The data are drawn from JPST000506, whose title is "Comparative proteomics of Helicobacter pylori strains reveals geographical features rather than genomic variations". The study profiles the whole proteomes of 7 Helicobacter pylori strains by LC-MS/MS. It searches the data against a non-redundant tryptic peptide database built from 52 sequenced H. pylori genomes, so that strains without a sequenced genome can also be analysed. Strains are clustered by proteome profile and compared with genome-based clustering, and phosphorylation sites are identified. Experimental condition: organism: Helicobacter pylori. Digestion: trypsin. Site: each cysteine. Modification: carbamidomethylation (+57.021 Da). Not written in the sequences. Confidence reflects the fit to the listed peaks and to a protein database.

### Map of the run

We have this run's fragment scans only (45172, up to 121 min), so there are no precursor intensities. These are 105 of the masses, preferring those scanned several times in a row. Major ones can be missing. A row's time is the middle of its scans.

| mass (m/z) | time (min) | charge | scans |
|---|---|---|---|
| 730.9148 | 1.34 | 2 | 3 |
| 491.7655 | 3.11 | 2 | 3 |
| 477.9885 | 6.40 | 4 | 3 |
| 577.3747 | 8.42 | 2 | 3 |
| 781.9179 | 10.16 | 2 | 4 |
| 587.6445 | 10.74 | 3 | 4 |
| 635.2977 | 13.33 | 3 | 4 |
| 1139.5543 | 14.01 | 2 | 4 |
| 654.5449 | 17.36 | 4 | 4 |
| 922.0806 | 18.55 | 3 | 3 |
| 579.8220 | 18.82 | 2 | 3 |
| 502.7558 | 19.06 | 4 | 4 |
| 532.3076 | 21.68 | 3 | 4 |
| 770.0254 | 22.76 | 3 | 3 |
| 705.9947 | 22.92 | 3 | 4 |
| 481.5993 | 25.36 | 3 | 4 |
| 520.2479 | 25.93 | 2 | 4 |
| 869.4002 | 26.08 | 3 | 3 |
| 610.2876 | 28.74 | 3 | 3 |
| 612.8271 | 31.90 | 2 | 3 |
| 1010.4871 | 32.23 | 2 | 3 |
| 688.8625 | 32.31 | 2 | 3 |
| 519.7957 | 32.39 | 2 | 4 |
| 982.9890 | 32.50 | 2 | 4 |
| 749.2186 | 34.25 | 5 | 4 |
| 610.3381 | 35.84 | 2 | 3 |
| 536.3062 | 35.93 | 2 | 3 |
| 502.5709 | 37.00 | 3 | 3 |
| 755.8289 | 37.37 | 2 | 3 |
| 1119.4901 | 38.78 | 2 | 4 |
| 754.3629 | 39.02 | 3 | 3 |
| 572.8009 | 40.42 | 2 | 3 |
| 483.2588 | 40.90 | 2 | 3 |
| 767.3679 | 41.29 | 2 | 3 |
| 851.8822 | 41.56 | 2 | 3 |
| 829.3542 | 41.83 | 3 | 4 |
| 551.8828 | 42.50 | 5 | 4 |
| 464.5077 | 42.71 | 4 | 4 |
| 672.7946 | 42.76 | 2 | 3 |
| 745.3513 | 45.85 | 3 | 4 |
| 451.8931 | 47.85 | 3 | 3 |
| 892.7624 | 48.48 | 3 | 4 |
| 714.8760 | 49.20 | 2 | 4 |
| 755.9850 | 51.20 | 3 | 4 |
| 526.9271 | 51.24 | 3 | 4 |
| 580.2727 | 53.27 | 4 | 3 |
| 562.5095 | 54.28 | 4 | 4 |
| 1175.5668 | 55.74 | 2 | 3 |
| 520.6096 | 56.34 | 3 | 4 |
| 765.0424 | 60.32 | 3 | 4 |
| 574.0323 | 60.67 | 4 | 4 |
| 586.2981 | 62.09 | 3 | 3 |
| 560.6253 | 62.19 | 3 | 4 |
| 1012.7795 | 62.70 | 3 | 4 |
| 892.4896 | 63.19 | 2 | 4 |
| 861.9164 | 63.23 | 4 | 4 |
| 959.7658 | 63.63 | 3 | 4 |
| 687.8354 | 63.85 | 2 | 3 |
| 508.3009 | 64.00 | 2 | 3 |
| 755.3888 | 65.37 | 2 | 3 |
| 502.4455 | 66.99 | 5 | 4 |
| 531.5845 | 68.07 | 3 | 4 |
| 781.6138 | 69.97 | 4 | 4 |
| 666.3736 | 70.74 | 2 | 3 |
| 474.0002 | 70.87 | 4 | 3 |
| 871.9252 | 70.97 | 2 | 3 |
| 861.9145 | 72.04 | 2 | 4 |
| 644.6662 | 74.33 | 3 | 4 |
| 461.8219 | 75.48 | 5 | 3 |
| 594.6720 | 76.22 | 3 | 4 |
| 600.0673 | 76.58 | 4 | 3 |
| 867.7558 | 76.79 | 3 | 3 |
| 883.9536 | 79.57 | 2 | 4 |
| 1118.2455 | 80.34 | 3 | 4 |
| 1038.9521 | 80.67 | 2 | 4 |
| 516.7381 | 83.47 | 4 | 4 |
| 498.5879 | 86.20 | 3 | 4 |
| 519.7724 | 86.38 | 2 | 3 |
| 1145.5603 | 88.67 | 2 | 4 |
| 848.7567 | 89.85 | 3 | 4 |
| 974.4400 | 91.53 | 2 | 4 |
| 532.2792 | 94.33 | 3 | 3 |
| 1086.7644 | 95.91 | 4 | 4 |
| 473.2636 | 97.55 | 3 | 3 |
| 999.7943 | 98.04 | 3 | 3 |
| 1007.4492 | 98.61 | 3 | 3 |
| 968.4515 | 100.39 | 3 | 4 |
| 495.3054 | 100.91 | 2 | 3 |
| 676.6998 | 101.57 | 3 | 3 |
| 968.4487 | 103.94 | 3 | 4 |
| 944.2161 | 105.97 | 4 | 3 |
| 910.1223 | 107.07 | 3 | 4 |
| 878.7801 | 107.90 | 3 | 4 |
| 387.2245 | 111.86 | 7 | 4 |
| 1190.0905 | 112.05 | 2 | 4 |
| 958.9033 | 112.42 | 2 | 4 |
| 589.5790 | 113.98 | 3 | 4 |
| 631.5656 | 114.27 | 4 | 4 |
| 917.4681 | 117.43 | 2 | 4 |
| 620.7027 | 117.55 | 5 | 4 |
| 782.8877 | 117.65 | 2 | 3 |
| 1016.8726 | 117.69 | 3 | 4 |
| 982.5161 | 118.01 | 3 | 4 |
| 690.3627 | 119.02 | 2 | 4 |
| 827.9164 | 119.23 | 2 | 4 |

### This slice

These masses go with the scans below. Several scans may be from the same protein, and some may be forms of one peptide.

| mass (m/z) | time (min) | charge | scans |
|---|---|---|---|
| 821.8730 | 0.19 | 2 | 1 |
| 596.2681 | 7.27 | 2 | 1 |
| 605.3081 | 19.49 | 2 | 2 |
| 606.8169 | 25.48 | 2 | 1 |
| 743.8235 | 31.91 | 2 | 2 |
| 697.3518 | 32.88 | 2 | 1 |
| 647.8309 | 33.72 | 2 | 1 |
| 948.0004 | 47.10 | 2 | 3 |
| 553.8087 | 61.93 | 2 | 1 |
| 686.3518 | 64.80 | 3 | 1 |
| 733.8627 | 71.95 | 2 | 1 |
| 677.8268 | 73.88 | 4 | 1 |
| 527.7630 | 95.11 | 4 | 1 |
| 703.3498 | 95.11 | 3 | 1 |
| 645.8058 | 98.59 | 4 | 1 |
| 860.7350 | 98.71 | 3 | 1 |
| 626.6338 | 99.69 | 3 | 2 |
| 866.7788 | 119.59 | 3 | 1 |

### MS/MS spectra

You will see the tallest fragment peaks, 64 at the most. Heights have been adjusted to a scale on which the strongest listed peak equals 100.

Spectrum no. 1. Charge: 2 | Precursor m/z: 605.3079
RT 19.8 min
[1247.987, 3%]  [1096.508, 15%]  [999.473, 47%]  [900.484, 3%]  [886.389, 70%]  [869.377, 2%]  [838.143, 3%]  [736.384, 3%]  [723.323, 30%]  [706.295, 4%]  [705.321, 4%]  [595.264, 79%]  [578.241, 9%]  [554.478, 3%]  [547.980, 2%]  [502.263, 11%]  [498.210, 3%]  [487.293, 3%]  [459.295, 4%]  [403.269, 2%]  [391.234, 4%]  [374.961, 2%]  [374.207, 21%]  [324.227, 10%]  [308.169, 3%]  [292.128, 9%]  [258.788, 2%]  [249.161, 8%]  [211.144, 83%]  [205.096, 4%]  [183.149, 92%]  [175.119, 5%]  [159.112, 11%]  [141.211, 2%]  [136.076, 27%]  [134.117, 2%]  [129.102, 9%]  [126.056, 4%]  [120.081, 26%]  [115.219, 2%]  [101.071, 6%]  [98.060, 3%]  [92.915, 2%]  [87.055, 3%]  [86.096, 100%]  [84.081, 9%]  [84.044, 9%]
Sequences that fit:
#1 LPLYQPCYR - firm
Protein: Uncharacterized protein (EGV97_07840, A0A1V3BLI8)
Labelled peaks: 175.119 y1, 498.210 y3, 595.264 y4, 723.323 y5, 886.389 y6, 999.473 y7, 1096.508 y8, 211.144 b2, 324.227 b3, 487.293 b4, 578.241 y4-NH3, 706.295 y5-NH3, 183.149 a2, 459.295 a4, 292.128 YQ internal, 374.207 PLY internal, 502.263 PLYQ internal, 84.044 immonium Q-NH3, 86.096 immonium L/I, 101.071 immonium Q, 136.076 immonium Y

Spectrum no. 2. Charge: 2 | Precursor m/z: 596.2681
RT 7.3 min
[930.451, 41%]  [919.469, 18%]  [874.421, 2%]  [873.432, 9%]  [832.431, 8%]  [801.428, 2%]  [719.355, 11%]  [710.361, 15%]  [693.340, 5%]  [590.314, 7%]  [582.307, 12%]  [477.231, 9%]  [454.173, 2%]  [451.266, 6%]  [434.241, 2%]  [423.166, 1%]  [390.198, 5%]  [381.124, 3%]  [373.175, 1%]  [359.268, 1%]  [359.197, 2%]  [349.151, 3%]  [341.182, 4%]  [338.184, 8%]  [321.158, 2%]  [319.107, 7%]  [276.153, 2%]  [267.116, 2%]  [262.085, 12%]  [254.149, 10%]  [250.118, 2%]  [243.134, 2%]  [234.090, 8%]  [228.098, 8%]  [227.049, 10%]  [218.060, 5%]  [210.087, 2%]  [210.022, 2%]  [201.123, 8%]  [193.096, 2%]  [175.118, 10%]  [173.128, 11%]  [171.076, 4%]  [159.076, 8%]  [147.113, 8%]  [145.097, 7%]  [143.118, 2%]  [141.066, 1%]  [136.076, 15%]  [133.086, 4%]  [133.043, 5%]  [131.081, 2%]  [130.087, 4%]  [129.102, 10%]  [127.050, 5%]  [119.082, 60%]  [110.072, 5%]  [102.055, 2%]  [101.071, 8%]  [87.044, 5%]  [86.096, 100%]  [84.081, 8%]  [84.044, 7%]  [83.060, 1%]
Sequences that fit:
#1 TCGYQMLYR - firm
Protein: Uncharacterized protein (EGV97_07840, A0A1V3BLI8)
Labelled peaks: 175.118 y1, 338.184 y2, 451.266 y3, 582.307 y4, 710.361 y5, 873.432 y6, 930.451 y7, 262.085 b2, 319.107 b3, 321.158 y2-NH3, 434.241 y3-NH3, 693.340 y5-NH3, 234.090 a2, 218.060 CG internal, 349.151 GYQ internal, 381.124 CGY internal, 423.166 YQM internal, 84.044 immonium Q-NH3, 86.096 immonium L/I, 101.071 immonium Q, 133.043 immonium C(cam), 136.076 immonium Y
Another precursor seems to contribute: ASISLELSNEK [z=2] - 147.113 y1, 159.076 b2, 276.153 y2, 390.198 y3, 477.231 y4, 590.314 y5, 719.355 y6, 919.469 y8

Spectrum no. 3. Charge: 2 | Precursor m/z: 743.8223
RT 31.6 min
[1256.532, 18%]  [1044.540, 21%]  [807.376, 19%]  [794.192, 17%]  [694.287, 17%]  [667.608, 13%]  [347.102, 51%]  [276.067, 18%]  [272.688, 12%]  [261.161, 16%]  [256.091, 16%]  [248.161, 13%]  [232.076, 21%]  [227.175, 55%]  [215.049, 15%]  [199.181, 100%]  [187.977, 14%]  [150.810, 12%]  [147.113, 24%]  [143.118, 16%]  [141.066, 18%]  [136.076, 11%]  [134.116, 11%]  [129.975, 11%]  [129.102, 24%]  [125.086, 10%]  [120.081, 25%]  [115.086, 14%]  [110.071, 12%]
Sequences that fit:
#1 ACDFSVLDSDETK - firm
Protein: DNA 3'-5' helicase (uvrD, A0A7K1NZJ7)
Labelled peaks: 147.113 y1, 248.161 y2, 694.287 y6, 807.376 y7, 232.076 b2, 347.102 b3, 129.102 y1-H2O, 120.081 immonium F

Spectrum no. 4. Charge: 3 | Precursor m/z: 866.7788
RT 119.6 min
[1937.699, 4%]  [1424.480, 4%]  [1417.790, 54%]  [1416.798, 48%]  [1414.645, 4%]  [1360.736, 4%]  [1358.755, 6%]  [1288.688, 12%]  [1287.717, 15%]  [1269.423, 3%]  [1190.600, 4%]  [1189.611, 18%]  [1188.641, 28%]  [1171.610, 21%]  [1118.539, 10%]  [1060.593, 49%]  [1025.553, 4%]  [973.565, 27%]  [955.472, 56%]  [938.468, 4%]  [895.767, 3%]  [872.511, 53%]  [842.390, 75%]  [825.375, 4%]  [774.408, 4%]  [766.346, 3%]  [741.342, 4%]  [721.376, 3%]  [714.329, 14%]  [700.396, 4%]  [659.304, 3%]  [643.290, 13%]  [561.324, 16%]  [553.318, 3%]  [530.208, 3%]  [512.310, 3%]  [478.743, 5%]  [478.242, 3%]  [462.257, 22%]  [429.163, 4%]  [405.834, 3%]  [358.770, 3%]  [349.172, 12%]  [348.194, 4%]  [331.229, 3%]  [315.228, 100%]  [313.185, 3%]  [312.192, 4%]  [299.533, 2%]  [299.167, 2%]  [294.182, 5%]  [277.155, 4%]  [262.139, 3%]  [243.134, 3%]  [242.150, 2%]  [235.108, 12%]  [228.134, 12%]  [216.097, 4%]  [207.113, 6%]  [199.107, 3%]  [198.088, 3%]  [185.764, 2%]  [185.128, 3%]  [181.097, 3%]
Sequences that fit: unassigned

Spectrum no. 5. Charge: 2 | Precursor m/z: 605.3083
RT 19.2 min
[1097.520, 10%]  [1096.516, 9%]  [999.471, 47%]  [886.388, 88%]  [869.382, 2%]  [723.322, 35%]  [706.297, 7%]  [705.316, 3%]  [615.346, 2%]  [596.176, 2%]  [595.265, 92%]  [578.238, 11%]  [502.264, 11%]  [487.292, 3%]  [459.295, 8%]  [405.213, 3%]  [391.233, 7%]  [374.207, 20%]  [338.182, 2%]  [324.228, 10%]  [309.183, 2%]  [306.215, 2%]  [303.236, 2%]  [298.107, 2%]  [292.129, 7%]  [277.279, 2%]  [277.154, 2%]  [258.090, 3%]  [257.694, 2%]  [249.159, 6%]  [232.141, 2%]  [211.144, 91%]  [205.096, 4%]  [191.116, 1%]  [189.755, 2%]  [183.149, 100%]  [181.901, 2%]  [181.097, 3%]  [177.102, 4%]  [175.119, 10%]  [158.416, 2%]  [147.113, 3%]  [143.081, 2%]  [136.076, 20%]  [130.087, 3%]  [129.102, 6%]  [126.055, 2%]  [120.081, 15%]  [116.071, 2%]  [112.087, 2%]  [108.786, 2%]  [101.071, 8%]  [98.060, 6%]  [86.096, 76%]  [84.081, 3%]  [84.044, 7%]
Same precursor as scan 1. Shared peaks include scan 1's b3, b4, y1, y4, y5, y6, y7 and y8.
Sequences that fit:
#1 LPLYQPCYR - firm
Protein: Uncharacterized protein (EGV97_07840, A0A1V3BLI8)
Labelled peaks: 175.119 y1, 338.182 y2, 595.265 y4, 723.322 y5, 886.388 y6, 999.471 y7, 1096.516 y8, 211.144 b2, 324.228 b3, 487.292 b4, 615.346 b5, 578.238 y4-NH3, 706.297 y5-NH3, 306.215 b3-H2O, 183.149 a2, 459.295 a4, 249.159 LY-CO internal, 258.090 PC internal, 277.154 LY internal, 292.129 YQ internal, 374.207 PLY internal, 405.213 LYQ internal, 502.264 PLYQ internal, 84.044 immonium Q-NH3, 86.096 immonium L/I, 101.071 immonium Q, 112.087 immonium R-NH3, 136.076 immonium Y, 1097.520 y8+i

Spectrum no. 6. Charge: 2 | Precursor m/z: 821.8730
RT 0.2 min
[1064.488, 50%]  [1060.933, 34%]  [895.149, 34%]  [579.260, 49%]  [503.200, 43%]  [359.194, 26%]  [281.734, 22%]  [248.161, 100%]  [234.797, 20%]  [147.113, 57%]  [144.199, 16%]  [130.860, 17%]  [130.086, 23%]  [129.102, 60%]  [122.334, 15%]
Compared with scan 3, this peptide measures about 156.10 Da heavier. The peaks in common include that scan's y1 and y2. Moved by the same mass: scan 3's b3 to 503.200 (b4 here).
Sequences that fit:
#1 RACDFSVLDSDETK - good
Protein: DNA 3'-5' helicase (uvrD, A0A7K1NZJ7)
Labelled peaks: 147.113 y1, 248.161 y2, 579.260 y5, 503.200 b4, 1064.488 b9, 129.102 y1-H2O, 130.086 y1-NH3, 359.194 y3-H2O

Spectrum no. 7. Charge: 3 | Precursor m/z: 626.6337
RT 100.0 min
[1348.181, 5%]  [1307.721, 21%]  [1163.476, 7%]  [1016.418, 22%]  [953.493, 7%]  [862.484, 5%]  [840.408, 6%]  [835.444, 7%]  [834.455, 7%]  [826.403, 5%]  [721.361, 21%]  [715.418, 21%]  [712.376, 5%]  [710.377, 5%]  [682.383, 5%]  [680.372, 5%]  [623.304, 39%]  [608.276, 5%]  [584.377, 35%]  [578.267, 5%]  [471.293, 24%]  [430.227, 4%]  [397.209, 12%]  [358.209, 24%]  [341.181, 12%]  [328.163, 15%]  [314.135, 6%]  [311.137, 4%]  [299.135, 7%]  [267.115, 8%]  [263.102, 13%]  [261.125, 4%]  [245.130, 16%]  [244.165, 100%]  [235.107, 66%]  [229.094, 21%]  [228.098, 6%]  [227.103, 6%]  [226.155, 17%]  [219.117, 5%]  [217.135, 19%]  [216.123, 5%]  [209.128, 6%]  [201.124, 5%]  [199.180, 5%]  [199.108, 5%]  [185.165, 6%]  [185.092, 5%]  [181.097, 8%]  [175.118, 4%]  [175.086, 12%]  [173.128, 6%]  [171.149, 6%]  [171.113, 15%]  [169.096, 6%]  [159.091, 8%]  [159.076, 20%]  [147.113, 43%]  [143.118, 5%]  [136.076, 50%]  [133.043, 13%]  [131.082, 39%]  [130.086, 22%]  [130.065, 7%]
Sequences that fit:
#1 DFNTHSQADFMILNPK - firm
Protein: Lipoprotein (EC574_01820, A0A438ZM57)
Labelled peaks: 147.113 y1, 244.165 y2, 358.209 y3, 471.293 y4, 584.377 y5, 715.418 y6, 862.484 y7, 263.102 b2, 1163.476 b10, 130.086 y1-NH3, 226.155 y2-H2O, 341.181 y3-NH3, 235.107 a2, 217.135 MI-CO internal, 245.130 MI internal

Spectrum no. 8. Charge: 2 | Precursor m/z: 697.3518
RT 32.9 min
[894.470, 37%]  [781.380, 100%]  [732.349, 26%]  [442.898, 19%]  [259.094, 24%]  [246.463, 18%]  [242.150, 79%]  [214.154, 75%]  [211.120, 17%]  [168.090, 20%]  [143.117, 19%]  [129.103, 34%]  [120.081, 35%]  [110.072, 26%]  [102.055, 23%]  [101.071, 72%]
Sequences that fit:
#1 EELQLSYVQER - good
Protein: a variant or close relative of DNA 3'-5' helicase (uvrD, A0A7K1NZJ7)
Labelled peaks: 781.380 y6, 894.470 y7, 259.094 b2, 102.055 a1, 101.071 immonium Q

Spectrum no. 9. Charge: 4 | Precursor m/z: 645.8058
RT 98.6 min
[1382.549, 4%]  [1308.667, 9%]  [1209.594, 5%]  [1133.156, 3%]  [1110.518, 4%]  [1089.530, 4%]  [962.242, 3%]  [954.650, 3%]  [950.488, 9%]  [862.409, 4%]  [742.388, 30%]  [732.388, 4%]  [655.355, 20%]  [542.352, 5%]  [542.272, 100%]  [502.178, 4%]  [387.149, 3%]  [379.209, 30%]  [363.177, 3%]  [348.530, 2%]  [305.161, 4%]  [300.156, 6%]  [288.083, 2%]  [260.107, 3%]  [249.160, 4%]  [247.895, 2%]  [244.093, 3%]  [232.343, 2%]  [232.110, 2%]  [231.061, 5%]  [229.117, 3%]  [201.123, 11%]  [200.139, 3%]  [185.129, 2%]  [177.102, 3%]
Sequences that fit:
#1 LSFTHHNLCVVGDDDQSIYGFR - good
Protein: DNA 3'-5' helicase (uvrD, A0A7K1NZJ7)
Labelled peaks: 379.209 y3, 542.272 y4, 655.355 y5, 742.388 y6, 201.123 b2, 950.488 b8, 1110.518 b9, 1209.594 b10, 1308.667 b11, 305.161 y2-NH3, 231.061 DD internal, 232.110 CV-CO internal, 244.093 DQ internal, 260.107 CV internal, 288.083 GDD internal, 387.149 VGDD internal

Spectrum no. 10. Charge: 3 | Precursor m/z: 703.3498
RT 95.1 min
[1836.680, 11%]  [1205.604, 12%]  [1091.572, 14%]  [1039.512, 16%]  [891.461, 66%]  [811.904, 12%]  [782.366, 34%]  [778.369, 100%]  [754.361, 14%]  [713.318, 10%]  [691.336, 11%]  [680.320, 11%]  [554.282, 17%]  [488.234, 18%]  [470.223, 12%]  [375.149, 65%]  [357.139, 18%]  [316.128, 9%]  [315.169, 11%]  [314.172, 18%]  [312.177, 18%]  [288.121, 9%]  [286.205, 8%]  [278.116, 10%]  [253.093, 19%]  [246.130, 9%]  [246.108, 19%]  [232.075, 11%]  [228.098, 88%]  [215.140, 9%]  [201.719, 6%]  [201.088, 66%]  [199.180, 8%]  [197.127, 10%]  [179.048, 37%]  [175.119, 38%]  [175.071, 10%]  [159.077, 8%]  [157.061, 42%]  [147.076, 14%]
Sequences that fit:
#1 SSAEILACANSLISHNQHR - firm
Protein: DNA 3'-5' helicase (uvrD, A0A7K1NZJ7)
Labelled peaks: 175.119 y1, 312.177 y2, 554.282 y4, 691.336 y5, 778.369 y6, 891.461 y7, 1091.572 y9, 1205.604 y10, 754.361 y13²⁺, 175.071 b2, 246.108 b3, 375.149 b4, 488.234 b5, 157.061 b2-H2O, 228.098 b3-H2O, 357.139 b4-H2O, 470.223 b5-H2O, 147.076 a2, 159.077 SA internal, 201.088 AE internal, 232.075 AC internal, 288.121 SAE internal, 314.172 AEI internal

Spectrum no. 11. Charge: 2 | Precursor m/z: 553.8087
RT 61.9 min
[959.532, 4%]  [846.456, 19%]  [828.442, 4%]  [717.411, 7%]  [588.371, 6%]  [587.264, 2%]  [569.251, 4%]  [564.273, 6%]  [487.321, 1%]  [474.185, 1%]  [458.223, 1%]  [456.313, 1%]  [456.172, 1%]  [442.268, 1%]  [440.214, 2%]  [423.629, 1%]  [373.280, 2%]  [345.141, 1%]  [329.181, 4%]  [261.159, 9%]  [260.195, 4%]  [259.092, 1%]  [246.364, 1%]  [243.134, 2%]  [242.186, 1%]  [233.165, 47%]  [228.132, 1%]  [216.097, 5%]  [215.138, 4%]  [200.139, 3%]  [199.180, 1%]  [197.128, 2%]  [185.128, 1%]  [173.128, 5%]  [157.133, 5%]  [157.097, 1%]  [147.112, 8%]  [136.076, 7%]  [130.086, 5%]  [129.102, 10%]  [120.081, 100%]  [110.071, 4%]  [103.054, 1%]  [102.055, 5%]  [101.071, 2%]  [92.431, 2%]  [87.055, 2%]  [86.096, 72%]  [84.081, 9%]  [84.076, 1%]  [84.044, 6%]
Sequences that fit:
#1 FLEETNLLK - firm
Protein: DNA 3'-5' helicase (uvrD, A0A7K1NZJ7)
Labelled peaks: 147.112 y1, 260.195 y2, 373.280 y3, 487.321 y4, 588.371 y5, 717.411 y6, 846.456 y7, 959.532 y8, 261.159 b2, 129.102 y1-H2O, 130.086 y1-NH3, 242.186 y2-H2O, 828.442 y7-H2O, 233.165 a2, 200.139 NL-CO internal, 215.138 LE-CO internal, 216.097 TN internal, 228.132 NL internal, 243.134 LE internal, 259.092 EE internal, 329.181 TNL internal, 345.141 ETN internal, 442.268 TNLL internal, 458.223 ETNL internal, 474.185 EETN internal, 84.044 immonium E-H2O, 84.081 immonium K-NH3, 86.096 immonium L/I, 87.055 immonium N, 102.055 immonium E, 120.081 immonium F

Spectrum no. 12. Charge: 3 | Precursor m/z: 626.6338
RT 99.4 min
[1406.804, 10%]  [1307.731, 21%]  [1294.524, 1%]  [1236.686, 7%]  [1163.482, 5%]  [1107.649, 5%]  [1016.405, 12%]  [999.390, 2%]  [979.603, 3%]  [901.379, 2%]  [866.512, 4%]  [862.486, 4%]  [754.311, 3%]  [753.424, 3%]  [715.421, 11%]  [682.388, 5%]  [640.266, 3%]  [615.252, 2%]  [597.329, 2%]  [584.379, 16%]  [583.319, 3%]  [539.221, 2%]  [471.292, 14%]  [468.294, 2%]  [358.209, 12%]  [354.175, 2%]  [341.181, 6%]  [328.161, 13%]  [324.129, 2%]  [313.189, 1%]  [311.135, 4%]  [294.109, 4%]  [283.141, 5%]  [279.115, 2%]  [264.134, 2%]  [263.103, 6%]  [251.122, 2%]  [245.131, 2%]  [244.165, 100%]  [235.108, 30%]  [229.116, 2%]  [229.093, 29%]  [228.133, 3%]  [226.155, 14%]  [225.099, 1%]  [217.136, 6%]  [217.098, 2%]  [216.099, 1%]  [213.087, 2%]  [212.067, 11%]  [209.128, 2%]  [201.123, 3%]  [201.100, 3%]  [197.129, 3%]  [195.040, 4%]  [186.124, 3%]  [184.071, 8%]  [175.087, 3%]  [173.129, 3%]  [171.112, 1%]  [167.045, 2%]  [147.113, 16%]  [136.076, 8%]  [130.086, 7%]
Same precursor as scan 7. The peaks in common include that scan's b10, y1, y2, y3, y4, y5, y6 and y7.
Sequences that fit:
#1 DFNTHSQADFMILNPK - firm
Protein: Lipoprotein (EC574_01820, A0A438ZM57)
Labelled peaks: 147.113 y1, 244.165 y2, 358.209 y3, 471.292 y4, 584.379 y5, 715.421 y6, 862.486 y7, 263.103 b2, 615.252 b5, 901.379 b8, 1016.405 b9, 1163.482 b10, 1294.524 b11, 130.086 y1-NH3, 226.155 y2-H2O, 341.181 y3-NH3, 999.390 b9-NH3, 235.108 a2, 216.099 NT internal, 217.136 MI-CO internal, 225.099 HS internal, 228.133 LN internal, 245.131 MI internal, 251.122 FM-CO internal, 279.115 FM internal

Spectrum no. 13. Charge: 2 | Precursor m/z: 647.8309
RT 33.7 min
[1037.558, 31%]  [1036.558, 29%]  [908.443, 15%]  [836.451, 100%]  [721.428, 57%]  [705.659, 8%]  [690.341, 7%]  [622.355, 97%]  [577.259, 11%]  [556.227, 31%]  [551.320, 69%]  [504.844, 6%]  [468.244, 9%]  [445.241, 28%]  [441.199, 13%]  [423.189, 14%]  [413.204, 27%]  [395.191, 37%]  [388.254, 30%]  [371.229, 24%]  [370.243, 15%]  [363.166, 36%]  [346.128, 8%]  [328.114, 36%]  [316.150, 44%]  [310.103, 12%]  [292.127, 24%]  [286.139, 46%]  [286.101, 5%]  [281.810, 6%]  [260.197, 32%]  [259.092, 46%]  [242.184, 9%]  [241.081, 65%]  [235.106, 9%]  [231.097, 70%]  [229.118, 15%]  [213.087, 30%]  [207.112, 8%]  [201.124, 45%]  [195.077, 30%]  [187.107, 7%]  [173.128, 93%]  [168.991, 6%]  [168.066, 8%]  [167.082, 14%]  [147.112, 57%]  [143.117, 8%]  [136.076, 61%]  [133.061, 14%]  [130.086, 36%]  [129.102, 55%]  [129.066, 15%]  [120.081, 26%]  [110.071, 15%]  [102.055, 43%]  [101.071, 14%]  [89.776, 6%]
Sequences that fit:
#1 EESLDVAYQIK - firm
Protein: DNA 3'-5' helicase (uvrD, A0A7K1NZJ7)
Labelled peaks: 147.112 y1, 260.197 y2, 388.254 y3, 551.320 y4, 622.355 y5, 721.428 y6, 836.451 y7, 1036.558 y9, 259.092 b2, 346.128 b3, 129.102 y1-H2O, 130.086 y1-NH3, 242.184 y2-H2O, 370.243 y3-H2O, 371.229 y3-NH3, 241.081 b2-H2O, 328.114 b3-H2O, 441.199 b4-H2O, 556.227 b5-H2O, 102.055 a1, 231.097 a2, 173.128 SL-CO internal, 201.124 SL internal, 207.112 AY-CO internal, 229.118 LD internal, 235.106 AY internal, 286.139 DVA internal, 292.127 YQ internal, 316.150 SLD internal, 363.166 AYQ internal, 101.071 immonium Q, 136.076 immonium Y, 1037.558 y9+i

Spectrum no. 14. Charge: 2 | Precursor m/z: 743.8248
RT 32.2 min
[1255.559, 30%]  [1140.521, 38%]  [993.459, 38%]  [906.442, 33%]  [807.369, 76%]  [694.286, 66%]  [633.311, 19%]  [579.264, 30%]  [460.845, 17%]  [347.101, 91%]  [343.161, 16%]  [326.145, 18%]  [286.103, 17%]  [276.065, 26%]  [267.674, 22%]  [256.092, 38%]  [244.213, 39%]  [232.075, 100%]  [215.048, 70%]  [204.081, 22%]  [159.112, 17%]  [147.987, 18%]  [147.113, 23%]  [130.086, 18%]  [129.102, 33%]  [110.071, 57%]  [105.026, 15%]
Same precursor as scan 3. Shared peaks include scan 3's b2, b3, y1, y6 and y7.
Sequences that fit:
#1 ACDFSVLDSDETK - firm
Protein: DNA 3'-5' helicase (uvrD, A0A7K1NZJ7)
Labelled peaks: 147.113 y1, 579.264 y5, 694.286 y6, 807.369 y7, 906.442 y8, 993.459 y9, 1140.521 y10, 1255.559 y11, 232.075 b2, 347.101 b3, 129.102 y1-H2O, 130.086 y1-NH3, 204.081 a2, 276.065 CD internal

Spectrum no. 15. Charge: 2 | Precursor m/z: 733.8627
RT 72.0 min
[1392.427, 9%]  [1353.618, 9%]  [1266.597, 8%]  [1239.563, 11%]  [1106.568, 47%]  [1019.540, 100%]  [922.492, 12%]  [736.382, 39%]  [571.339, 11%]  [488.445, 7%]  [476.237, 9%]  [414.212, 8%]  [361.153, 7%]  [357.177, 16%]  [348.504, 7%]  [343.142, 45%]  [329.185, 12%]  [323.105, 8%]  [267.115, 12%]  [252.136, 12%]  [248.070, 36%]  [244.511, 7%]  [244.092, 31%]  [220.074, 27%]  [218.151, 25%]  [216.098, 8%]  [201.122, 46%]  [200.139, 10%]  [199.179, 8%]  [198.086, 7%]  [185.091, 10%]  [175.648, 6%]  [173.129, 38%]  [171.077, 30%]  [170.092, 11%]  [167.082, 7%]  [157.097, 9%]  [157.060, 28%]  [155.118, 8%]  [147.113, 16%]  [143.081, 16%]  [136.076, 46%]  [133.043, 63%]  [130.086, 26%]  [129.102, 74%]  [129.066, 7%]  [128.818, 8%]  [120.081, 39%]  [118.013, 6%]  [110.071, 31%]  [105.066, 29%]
Sequences that fit:
#1 ISCSPSVFLEEAK - firm
Protein: DNA 3'-5' helicase (uvrD, A0A7K1NZJ7)
Labelled peaks: 147.113 y1, 218.151 y2, 476.237 y4, 736.382 y6, 922.492 y8, 1019.540 y9, 1106.568 y10, 1266.597 y11, 1353.618 y12, 201.122 b2, 361.153 b3, 129.102 y1-H2O, 130.086 y1-NH3, 200.139 y2-H2O, 329.185 y3-H2O, 343.142 b3-H2O, 173.129 a2, 157.097 SP-CO internal, 167.082 SP-H2O internal, 185.091 SP internal, 220.074 SC-CO internal, 248.070 SC internal, 120.081 immonium F, 133.043 immonium C(cam)

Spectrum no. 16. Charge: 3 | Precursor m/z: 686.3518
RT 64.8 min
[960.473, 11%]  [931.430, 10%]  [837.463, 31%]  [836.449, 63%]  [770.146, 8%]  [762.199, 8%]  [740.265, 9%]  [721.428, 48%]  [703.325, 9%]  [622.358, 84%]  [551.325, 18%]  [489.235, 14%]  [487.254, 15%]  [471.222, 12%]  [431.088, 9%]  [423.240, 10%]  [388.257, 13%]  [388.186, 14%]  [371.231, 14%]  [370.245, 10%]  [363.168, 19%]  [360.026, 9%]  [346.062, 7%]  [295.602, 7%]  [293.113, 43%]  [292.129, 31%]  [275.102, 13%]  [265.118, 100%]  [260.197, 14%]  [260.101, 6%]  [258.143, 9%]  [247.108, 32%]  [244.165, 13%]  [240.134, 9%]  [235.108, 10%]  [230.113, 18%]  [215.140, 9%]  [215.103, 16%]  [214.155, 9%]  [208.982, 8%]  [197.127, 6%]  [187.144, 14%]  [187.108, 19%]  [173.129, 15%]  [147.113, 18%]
Compared with scan 13, this peptide measures about 762.39 Da heavier. Shared peaks include scan 13's y1, y2, y3, y4, y5, y6 and y7.
Sequences that fit:
#1 EYLTQKEESLDVAYQIK - firm
Protein: DNA 3'-5' helicase (uvrD, A0A7K1NZJ7)
Labelled peaks: 147.113 y1, 260.197 y2, 388.257 y3, 551.325 y4, 622.358 y5, 721.428 y6, 836.449 y7, 293.113 b2, 370.245 y3-H2O, 371.231 y3-NH3, 275.102 b2-H2O, 388.186 b3-H2O, 489.235 b4-H2O, 265.118 a2, 187.108 DV-CO internal, 187.144 LT-CO internal, 197.127 LT-H2O internal, 215.103 DV internal, 215.140 LT internal, 230.113 TQ internal, 235.108 AY internal, 240.134 KE-H2O internal, 258.143 KE internal, 292.129 YQ internal, 363.168 AYQ internal, 487.254 TQKE internal

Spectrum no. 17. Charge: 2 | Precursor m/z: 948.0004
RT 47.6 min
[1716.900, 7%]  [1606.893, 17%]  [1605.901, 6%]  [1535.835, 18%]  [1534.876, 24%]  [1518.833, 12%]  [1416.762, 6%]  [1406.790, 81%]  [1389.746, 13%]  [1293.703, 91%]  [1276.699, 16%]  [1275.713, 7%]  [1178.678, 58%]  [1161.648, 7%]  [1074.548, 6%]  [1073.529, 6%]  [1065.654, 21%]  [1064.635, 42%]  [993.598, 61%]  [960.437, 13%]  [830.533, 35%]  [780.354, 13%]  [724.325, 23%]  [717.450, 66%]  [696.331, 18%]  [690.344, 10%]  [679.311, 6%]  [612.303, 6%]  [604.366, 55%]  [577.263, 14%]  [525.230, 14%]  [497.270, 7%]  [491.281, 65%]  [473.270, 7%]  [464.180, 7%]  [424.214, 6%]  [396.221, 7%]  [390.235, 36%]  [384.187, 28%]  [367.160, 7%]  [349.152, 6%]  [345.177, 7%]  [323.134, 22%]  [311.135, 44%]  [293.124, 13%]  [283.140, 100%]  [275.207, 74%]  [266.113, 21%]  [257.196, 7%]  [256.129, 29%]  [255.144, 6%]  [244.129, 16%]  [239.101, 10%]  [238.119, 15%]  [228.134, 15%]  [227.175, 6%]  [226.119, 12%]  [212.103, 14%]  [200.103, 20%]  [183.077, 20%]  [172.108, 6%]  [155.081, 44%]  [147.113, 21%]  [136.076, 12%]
Sequences that fit: unknown

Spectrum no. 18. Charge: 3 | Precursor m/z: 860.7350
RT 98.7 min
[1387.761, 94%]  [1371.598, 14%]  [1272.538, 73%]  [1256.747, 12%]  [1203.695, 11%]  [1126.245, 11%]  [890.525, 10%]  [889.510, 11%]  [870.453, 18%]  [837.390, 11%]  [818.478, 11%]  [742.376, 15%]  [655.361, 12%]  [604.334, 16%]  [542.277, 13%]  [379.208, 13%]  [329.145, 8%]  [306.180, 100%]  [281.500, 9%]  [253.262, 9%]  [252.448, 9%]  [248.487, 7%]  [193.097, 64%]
Same neutral mass as scan 9, at another charge and at about the same time. Shared peaks include scan 9's y3, y4, y5 and y6.
Sequences that fit:
#1 LSFTHHNLCVVGDDDQSIYGFR - good
Protein: DNA 3'-5' helicase (uvrD, A0A7K1NZJ7)
Labelled peaks: 379.208 y3, 542.277 y4, 655.361 y5, 742.376 y6, 870.453 y7, 1272.538 y11, 1371.598 y12, 837.390 b7

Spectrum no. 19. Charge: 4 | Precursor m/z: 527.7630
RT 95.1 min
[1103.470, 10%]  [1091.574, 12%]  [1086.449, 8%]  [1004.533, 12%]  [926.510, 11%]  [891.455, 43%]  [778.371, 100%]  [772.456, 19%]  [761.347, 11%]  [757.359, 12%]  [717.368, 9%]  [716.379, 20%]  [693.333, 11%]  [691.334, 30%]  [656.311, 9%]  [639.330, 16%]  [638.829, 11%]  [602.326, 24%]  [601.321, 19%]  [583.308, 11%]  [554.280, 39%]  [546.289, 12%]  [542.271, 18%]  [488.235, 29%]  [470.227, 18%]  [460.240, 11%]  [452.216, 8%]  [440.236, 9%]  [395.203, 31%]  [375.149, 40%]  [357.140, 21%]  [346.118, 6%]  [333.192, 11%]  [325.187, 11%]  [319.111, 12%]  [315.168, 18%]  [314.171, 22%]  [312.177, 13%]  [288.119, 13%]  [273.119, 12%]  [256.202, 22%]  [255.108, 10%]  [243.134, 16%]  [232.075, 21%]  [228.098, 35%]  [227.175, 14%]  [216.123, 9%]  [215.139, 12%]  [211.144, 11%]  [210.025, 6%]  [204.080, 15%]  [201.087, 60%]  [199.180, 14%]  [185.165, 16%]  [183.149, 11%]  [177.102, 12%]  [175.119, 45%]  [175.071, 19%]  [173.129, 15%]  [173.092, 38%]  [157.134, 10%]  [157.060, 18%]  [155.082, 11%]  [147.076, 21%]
Same neutral mass as scan 10, at another charge and at about the same time. Shared peaks include that scan's b5, y1, y2, y4, y5, y6, y7 and y9.
Sequences that fit:
#1 SSAEILACANSLISHNQHR - firm
Protein: DNA 3'-5' helicase (uvrD, A0A7K1NZJ7)
Labelled peaks: 175.119 y1, 312.177 y2, 440.236 y3, 554.280 y4, 691.334 y5, 778.371 y6, 891.455 y7, 1004.533 y8, 1091.574 y9, 546.289 y9²⁺, 638.829 y11²⁺, 175.071 b2, 375.149 b4, 488.235 b5, 601.321 b6, 761.347 y6-NH3, 157.060 b2-H2O, 228.098 b3-H2O, 357.140 b4-H2O, 470.227 b5-H2O, 583.308 b6-H2O, 147.076 a2, 460.240 a5, 173.092 AE-CO internal, 199.180 IL-CO internal, 201.087 AE internal, 204.080 AC-CO internal, 215.139 EI-CO internal, 227.175 IL internal, 232.075 AC internal, 243.134 EI internal, 255.108 ANS-H2O internal, 273.119 ANS internal, 288.119 SAE internal, 314.171 AEI internal, 315.168 NSL internal, 346.118 CAN internal, 639.330 y11²⁺+i

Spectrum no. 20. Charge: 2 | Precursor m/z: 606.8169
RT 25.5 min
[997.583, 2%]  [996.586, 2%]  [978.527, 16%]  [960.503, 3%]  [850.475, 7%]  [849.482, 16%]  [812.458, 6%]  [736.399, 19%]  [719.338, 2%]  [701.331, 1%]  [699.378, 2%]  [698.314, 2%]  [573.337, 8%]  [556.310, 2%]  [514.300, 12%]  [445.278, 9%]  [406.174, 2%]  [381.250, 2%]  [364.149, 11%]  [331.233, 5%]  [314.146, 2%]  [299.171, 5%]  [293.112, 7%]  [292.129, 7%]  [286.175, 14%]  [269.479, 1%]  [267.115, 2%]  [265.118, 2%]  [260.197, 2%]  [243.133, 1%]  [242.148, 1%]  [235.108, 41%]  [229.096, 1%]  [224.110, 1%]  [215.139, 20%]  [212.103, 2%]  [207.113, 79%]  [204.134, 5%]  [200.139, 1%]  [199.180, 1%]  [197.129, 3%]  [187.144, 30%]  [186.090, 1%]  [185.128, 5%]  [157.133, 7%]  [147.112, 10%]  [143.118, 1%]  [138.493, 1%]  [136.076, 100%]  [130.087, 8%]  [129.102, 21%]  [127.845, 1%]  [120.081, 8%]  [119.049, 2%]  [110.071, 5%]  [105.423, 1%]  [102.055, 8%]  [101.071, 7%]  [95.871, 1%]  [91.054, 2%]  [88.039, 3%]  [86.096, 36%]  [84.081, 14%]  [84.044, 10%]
Sequences that fit:
#1 AYELYQNALK - firm
Protein: DNA 3'-5' helicase (uvrD, A0A7K1NZJ7)
Labelled peaks: 147.112 y1, 260.197 y2, 331.233 y3, 445.278 y4, 573.337 y5, 736.399 y6, 849.482 y7, 978.527 y8, 235.108 b2, 364.149 b3, 129.102 y1-H2O, 130.087 y1-NH3, 556.310 y5-NH3, 960.503 y8-H2O, 207.113 a2, 157.133 AL-CO internal, 185.128 AL internal, 243.133 EL internal, 265.118 YE-CO internal, 292.129 YQ internal, 293.112 YE internal, 299.171 NAL internal, 314.146 QNA internal, 406.174 YQN internal, 84.044 immonium E-H2O, 84.081 immonium K-NH3, 86.096 immonium L/I, 101.071 immonium Q, 102.055 immonium E, 136.076 immonium Y
Another precursor seems to contribute: TIAILGQPNVGK [z=2] - 204.134 y2, 215.139 b2, 286.175 b3, 514.300 y5, 699.378 y7, 812.458 y8, 996.586 y10

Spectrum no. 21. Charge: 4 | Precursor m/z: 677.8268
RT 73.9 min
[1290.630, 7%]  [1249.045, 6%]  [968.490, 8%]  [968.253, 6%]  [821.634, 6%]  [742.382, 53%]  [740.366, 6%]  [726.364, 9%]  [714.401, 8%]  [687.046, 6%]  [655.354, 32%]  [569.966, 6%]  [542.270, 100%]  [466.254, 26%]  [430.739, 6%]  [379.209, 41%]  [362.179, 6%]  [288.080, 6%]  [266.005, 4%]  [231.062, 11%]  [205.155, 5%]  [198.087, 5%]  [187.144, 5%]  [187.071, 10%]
Against scan 9, this peptide measures about 128.08 Da heavier. Recurring here: that scan's y3, y4, y5 and y6.
Sequences that fit:
#1 KLSFTHHNLCVVGDDDQSIYGFR - tentative
Protein: DNA 3'-5' helicase (uvrD, A0A7K1NZJ7), if the peptide is right
Labelled peaks: 379.209 y3, 542.270 y4, 655.354 y5, 742.382 y6, 714.401 b6, 362.179 y3-NH3, 231.062 DD internal, 288.080 GDD internal

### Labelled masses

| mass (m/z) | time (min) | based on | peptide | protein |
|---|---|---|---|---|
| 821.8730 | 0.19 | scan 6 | RACDFSVLDSDETK | uvrD |
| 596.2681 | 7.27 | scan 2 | TCGYQMLYR | Uncharacterized protein (A0A1V3BLI8) |
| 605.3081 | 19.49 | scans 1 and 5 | LPLYQPCYR | Uncharacterized protein (A0A1V3BLI8) |
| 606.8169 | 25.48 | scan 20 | AYELYQNALK | uvrD |
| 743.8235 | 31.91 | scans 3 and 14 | ACDFSVLDSDETK | uvrD |
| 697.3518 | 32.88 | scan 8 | EELQLSYVQER | a variant or close relative of uvrD |
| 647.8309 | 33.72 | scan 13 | EESLDVAYQIK | uvrD |
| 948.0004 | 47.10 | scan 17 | unlabelled | - |
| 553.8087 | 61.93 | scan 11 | FLEETNLLK | uvrD |
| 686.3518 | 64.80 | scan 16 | EYLTQKEESLDVAYQIK | uvrD |
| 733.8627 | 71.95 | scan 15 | ISCSPSVFLEEAK | uvrD |
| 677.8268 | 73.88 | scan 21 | KLSFTHHNLCVVGDDDQSIYGFR (uncertain) | uvrD, if the peptide is right |
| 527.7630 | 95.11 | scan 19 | SSAEILACANSLISHNQHR | uvrD |
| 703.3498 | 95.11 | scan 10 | SSAEILACANSLISHNQHR | uvrD |
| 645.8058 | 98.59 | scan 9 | LSFTHHNLCVVGDDDQSIYGFR | uvrD |
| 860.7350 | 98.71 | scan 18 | LSFTHHNLCVVGDDDQSIYGFR | uvrD |
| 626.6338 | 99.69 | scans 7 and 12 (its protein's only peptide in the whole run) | DFNTHSQADFMILNPK | Lipoprotein (A0A438ZM57) (rests on one peptide) |
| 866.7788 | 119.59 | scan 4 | unlabelled | - |

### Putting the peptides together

- Scans 1, 2 and 5: 2 peptides of Uncharacterized protein (EGV97_07840, A0A1V3BLI8). These scans cover residues 178-186 and 210-218 of its 219 residues.
- Scans 3, 6, 8, 9, 10, 11, 13, 14, 15, 16, 18, 19 and 20: 10 peptides of DNA 3'-5' helicase (uvrD, A0A7K1NZJ7) or of its close relatives. Scan 21 may belong here too.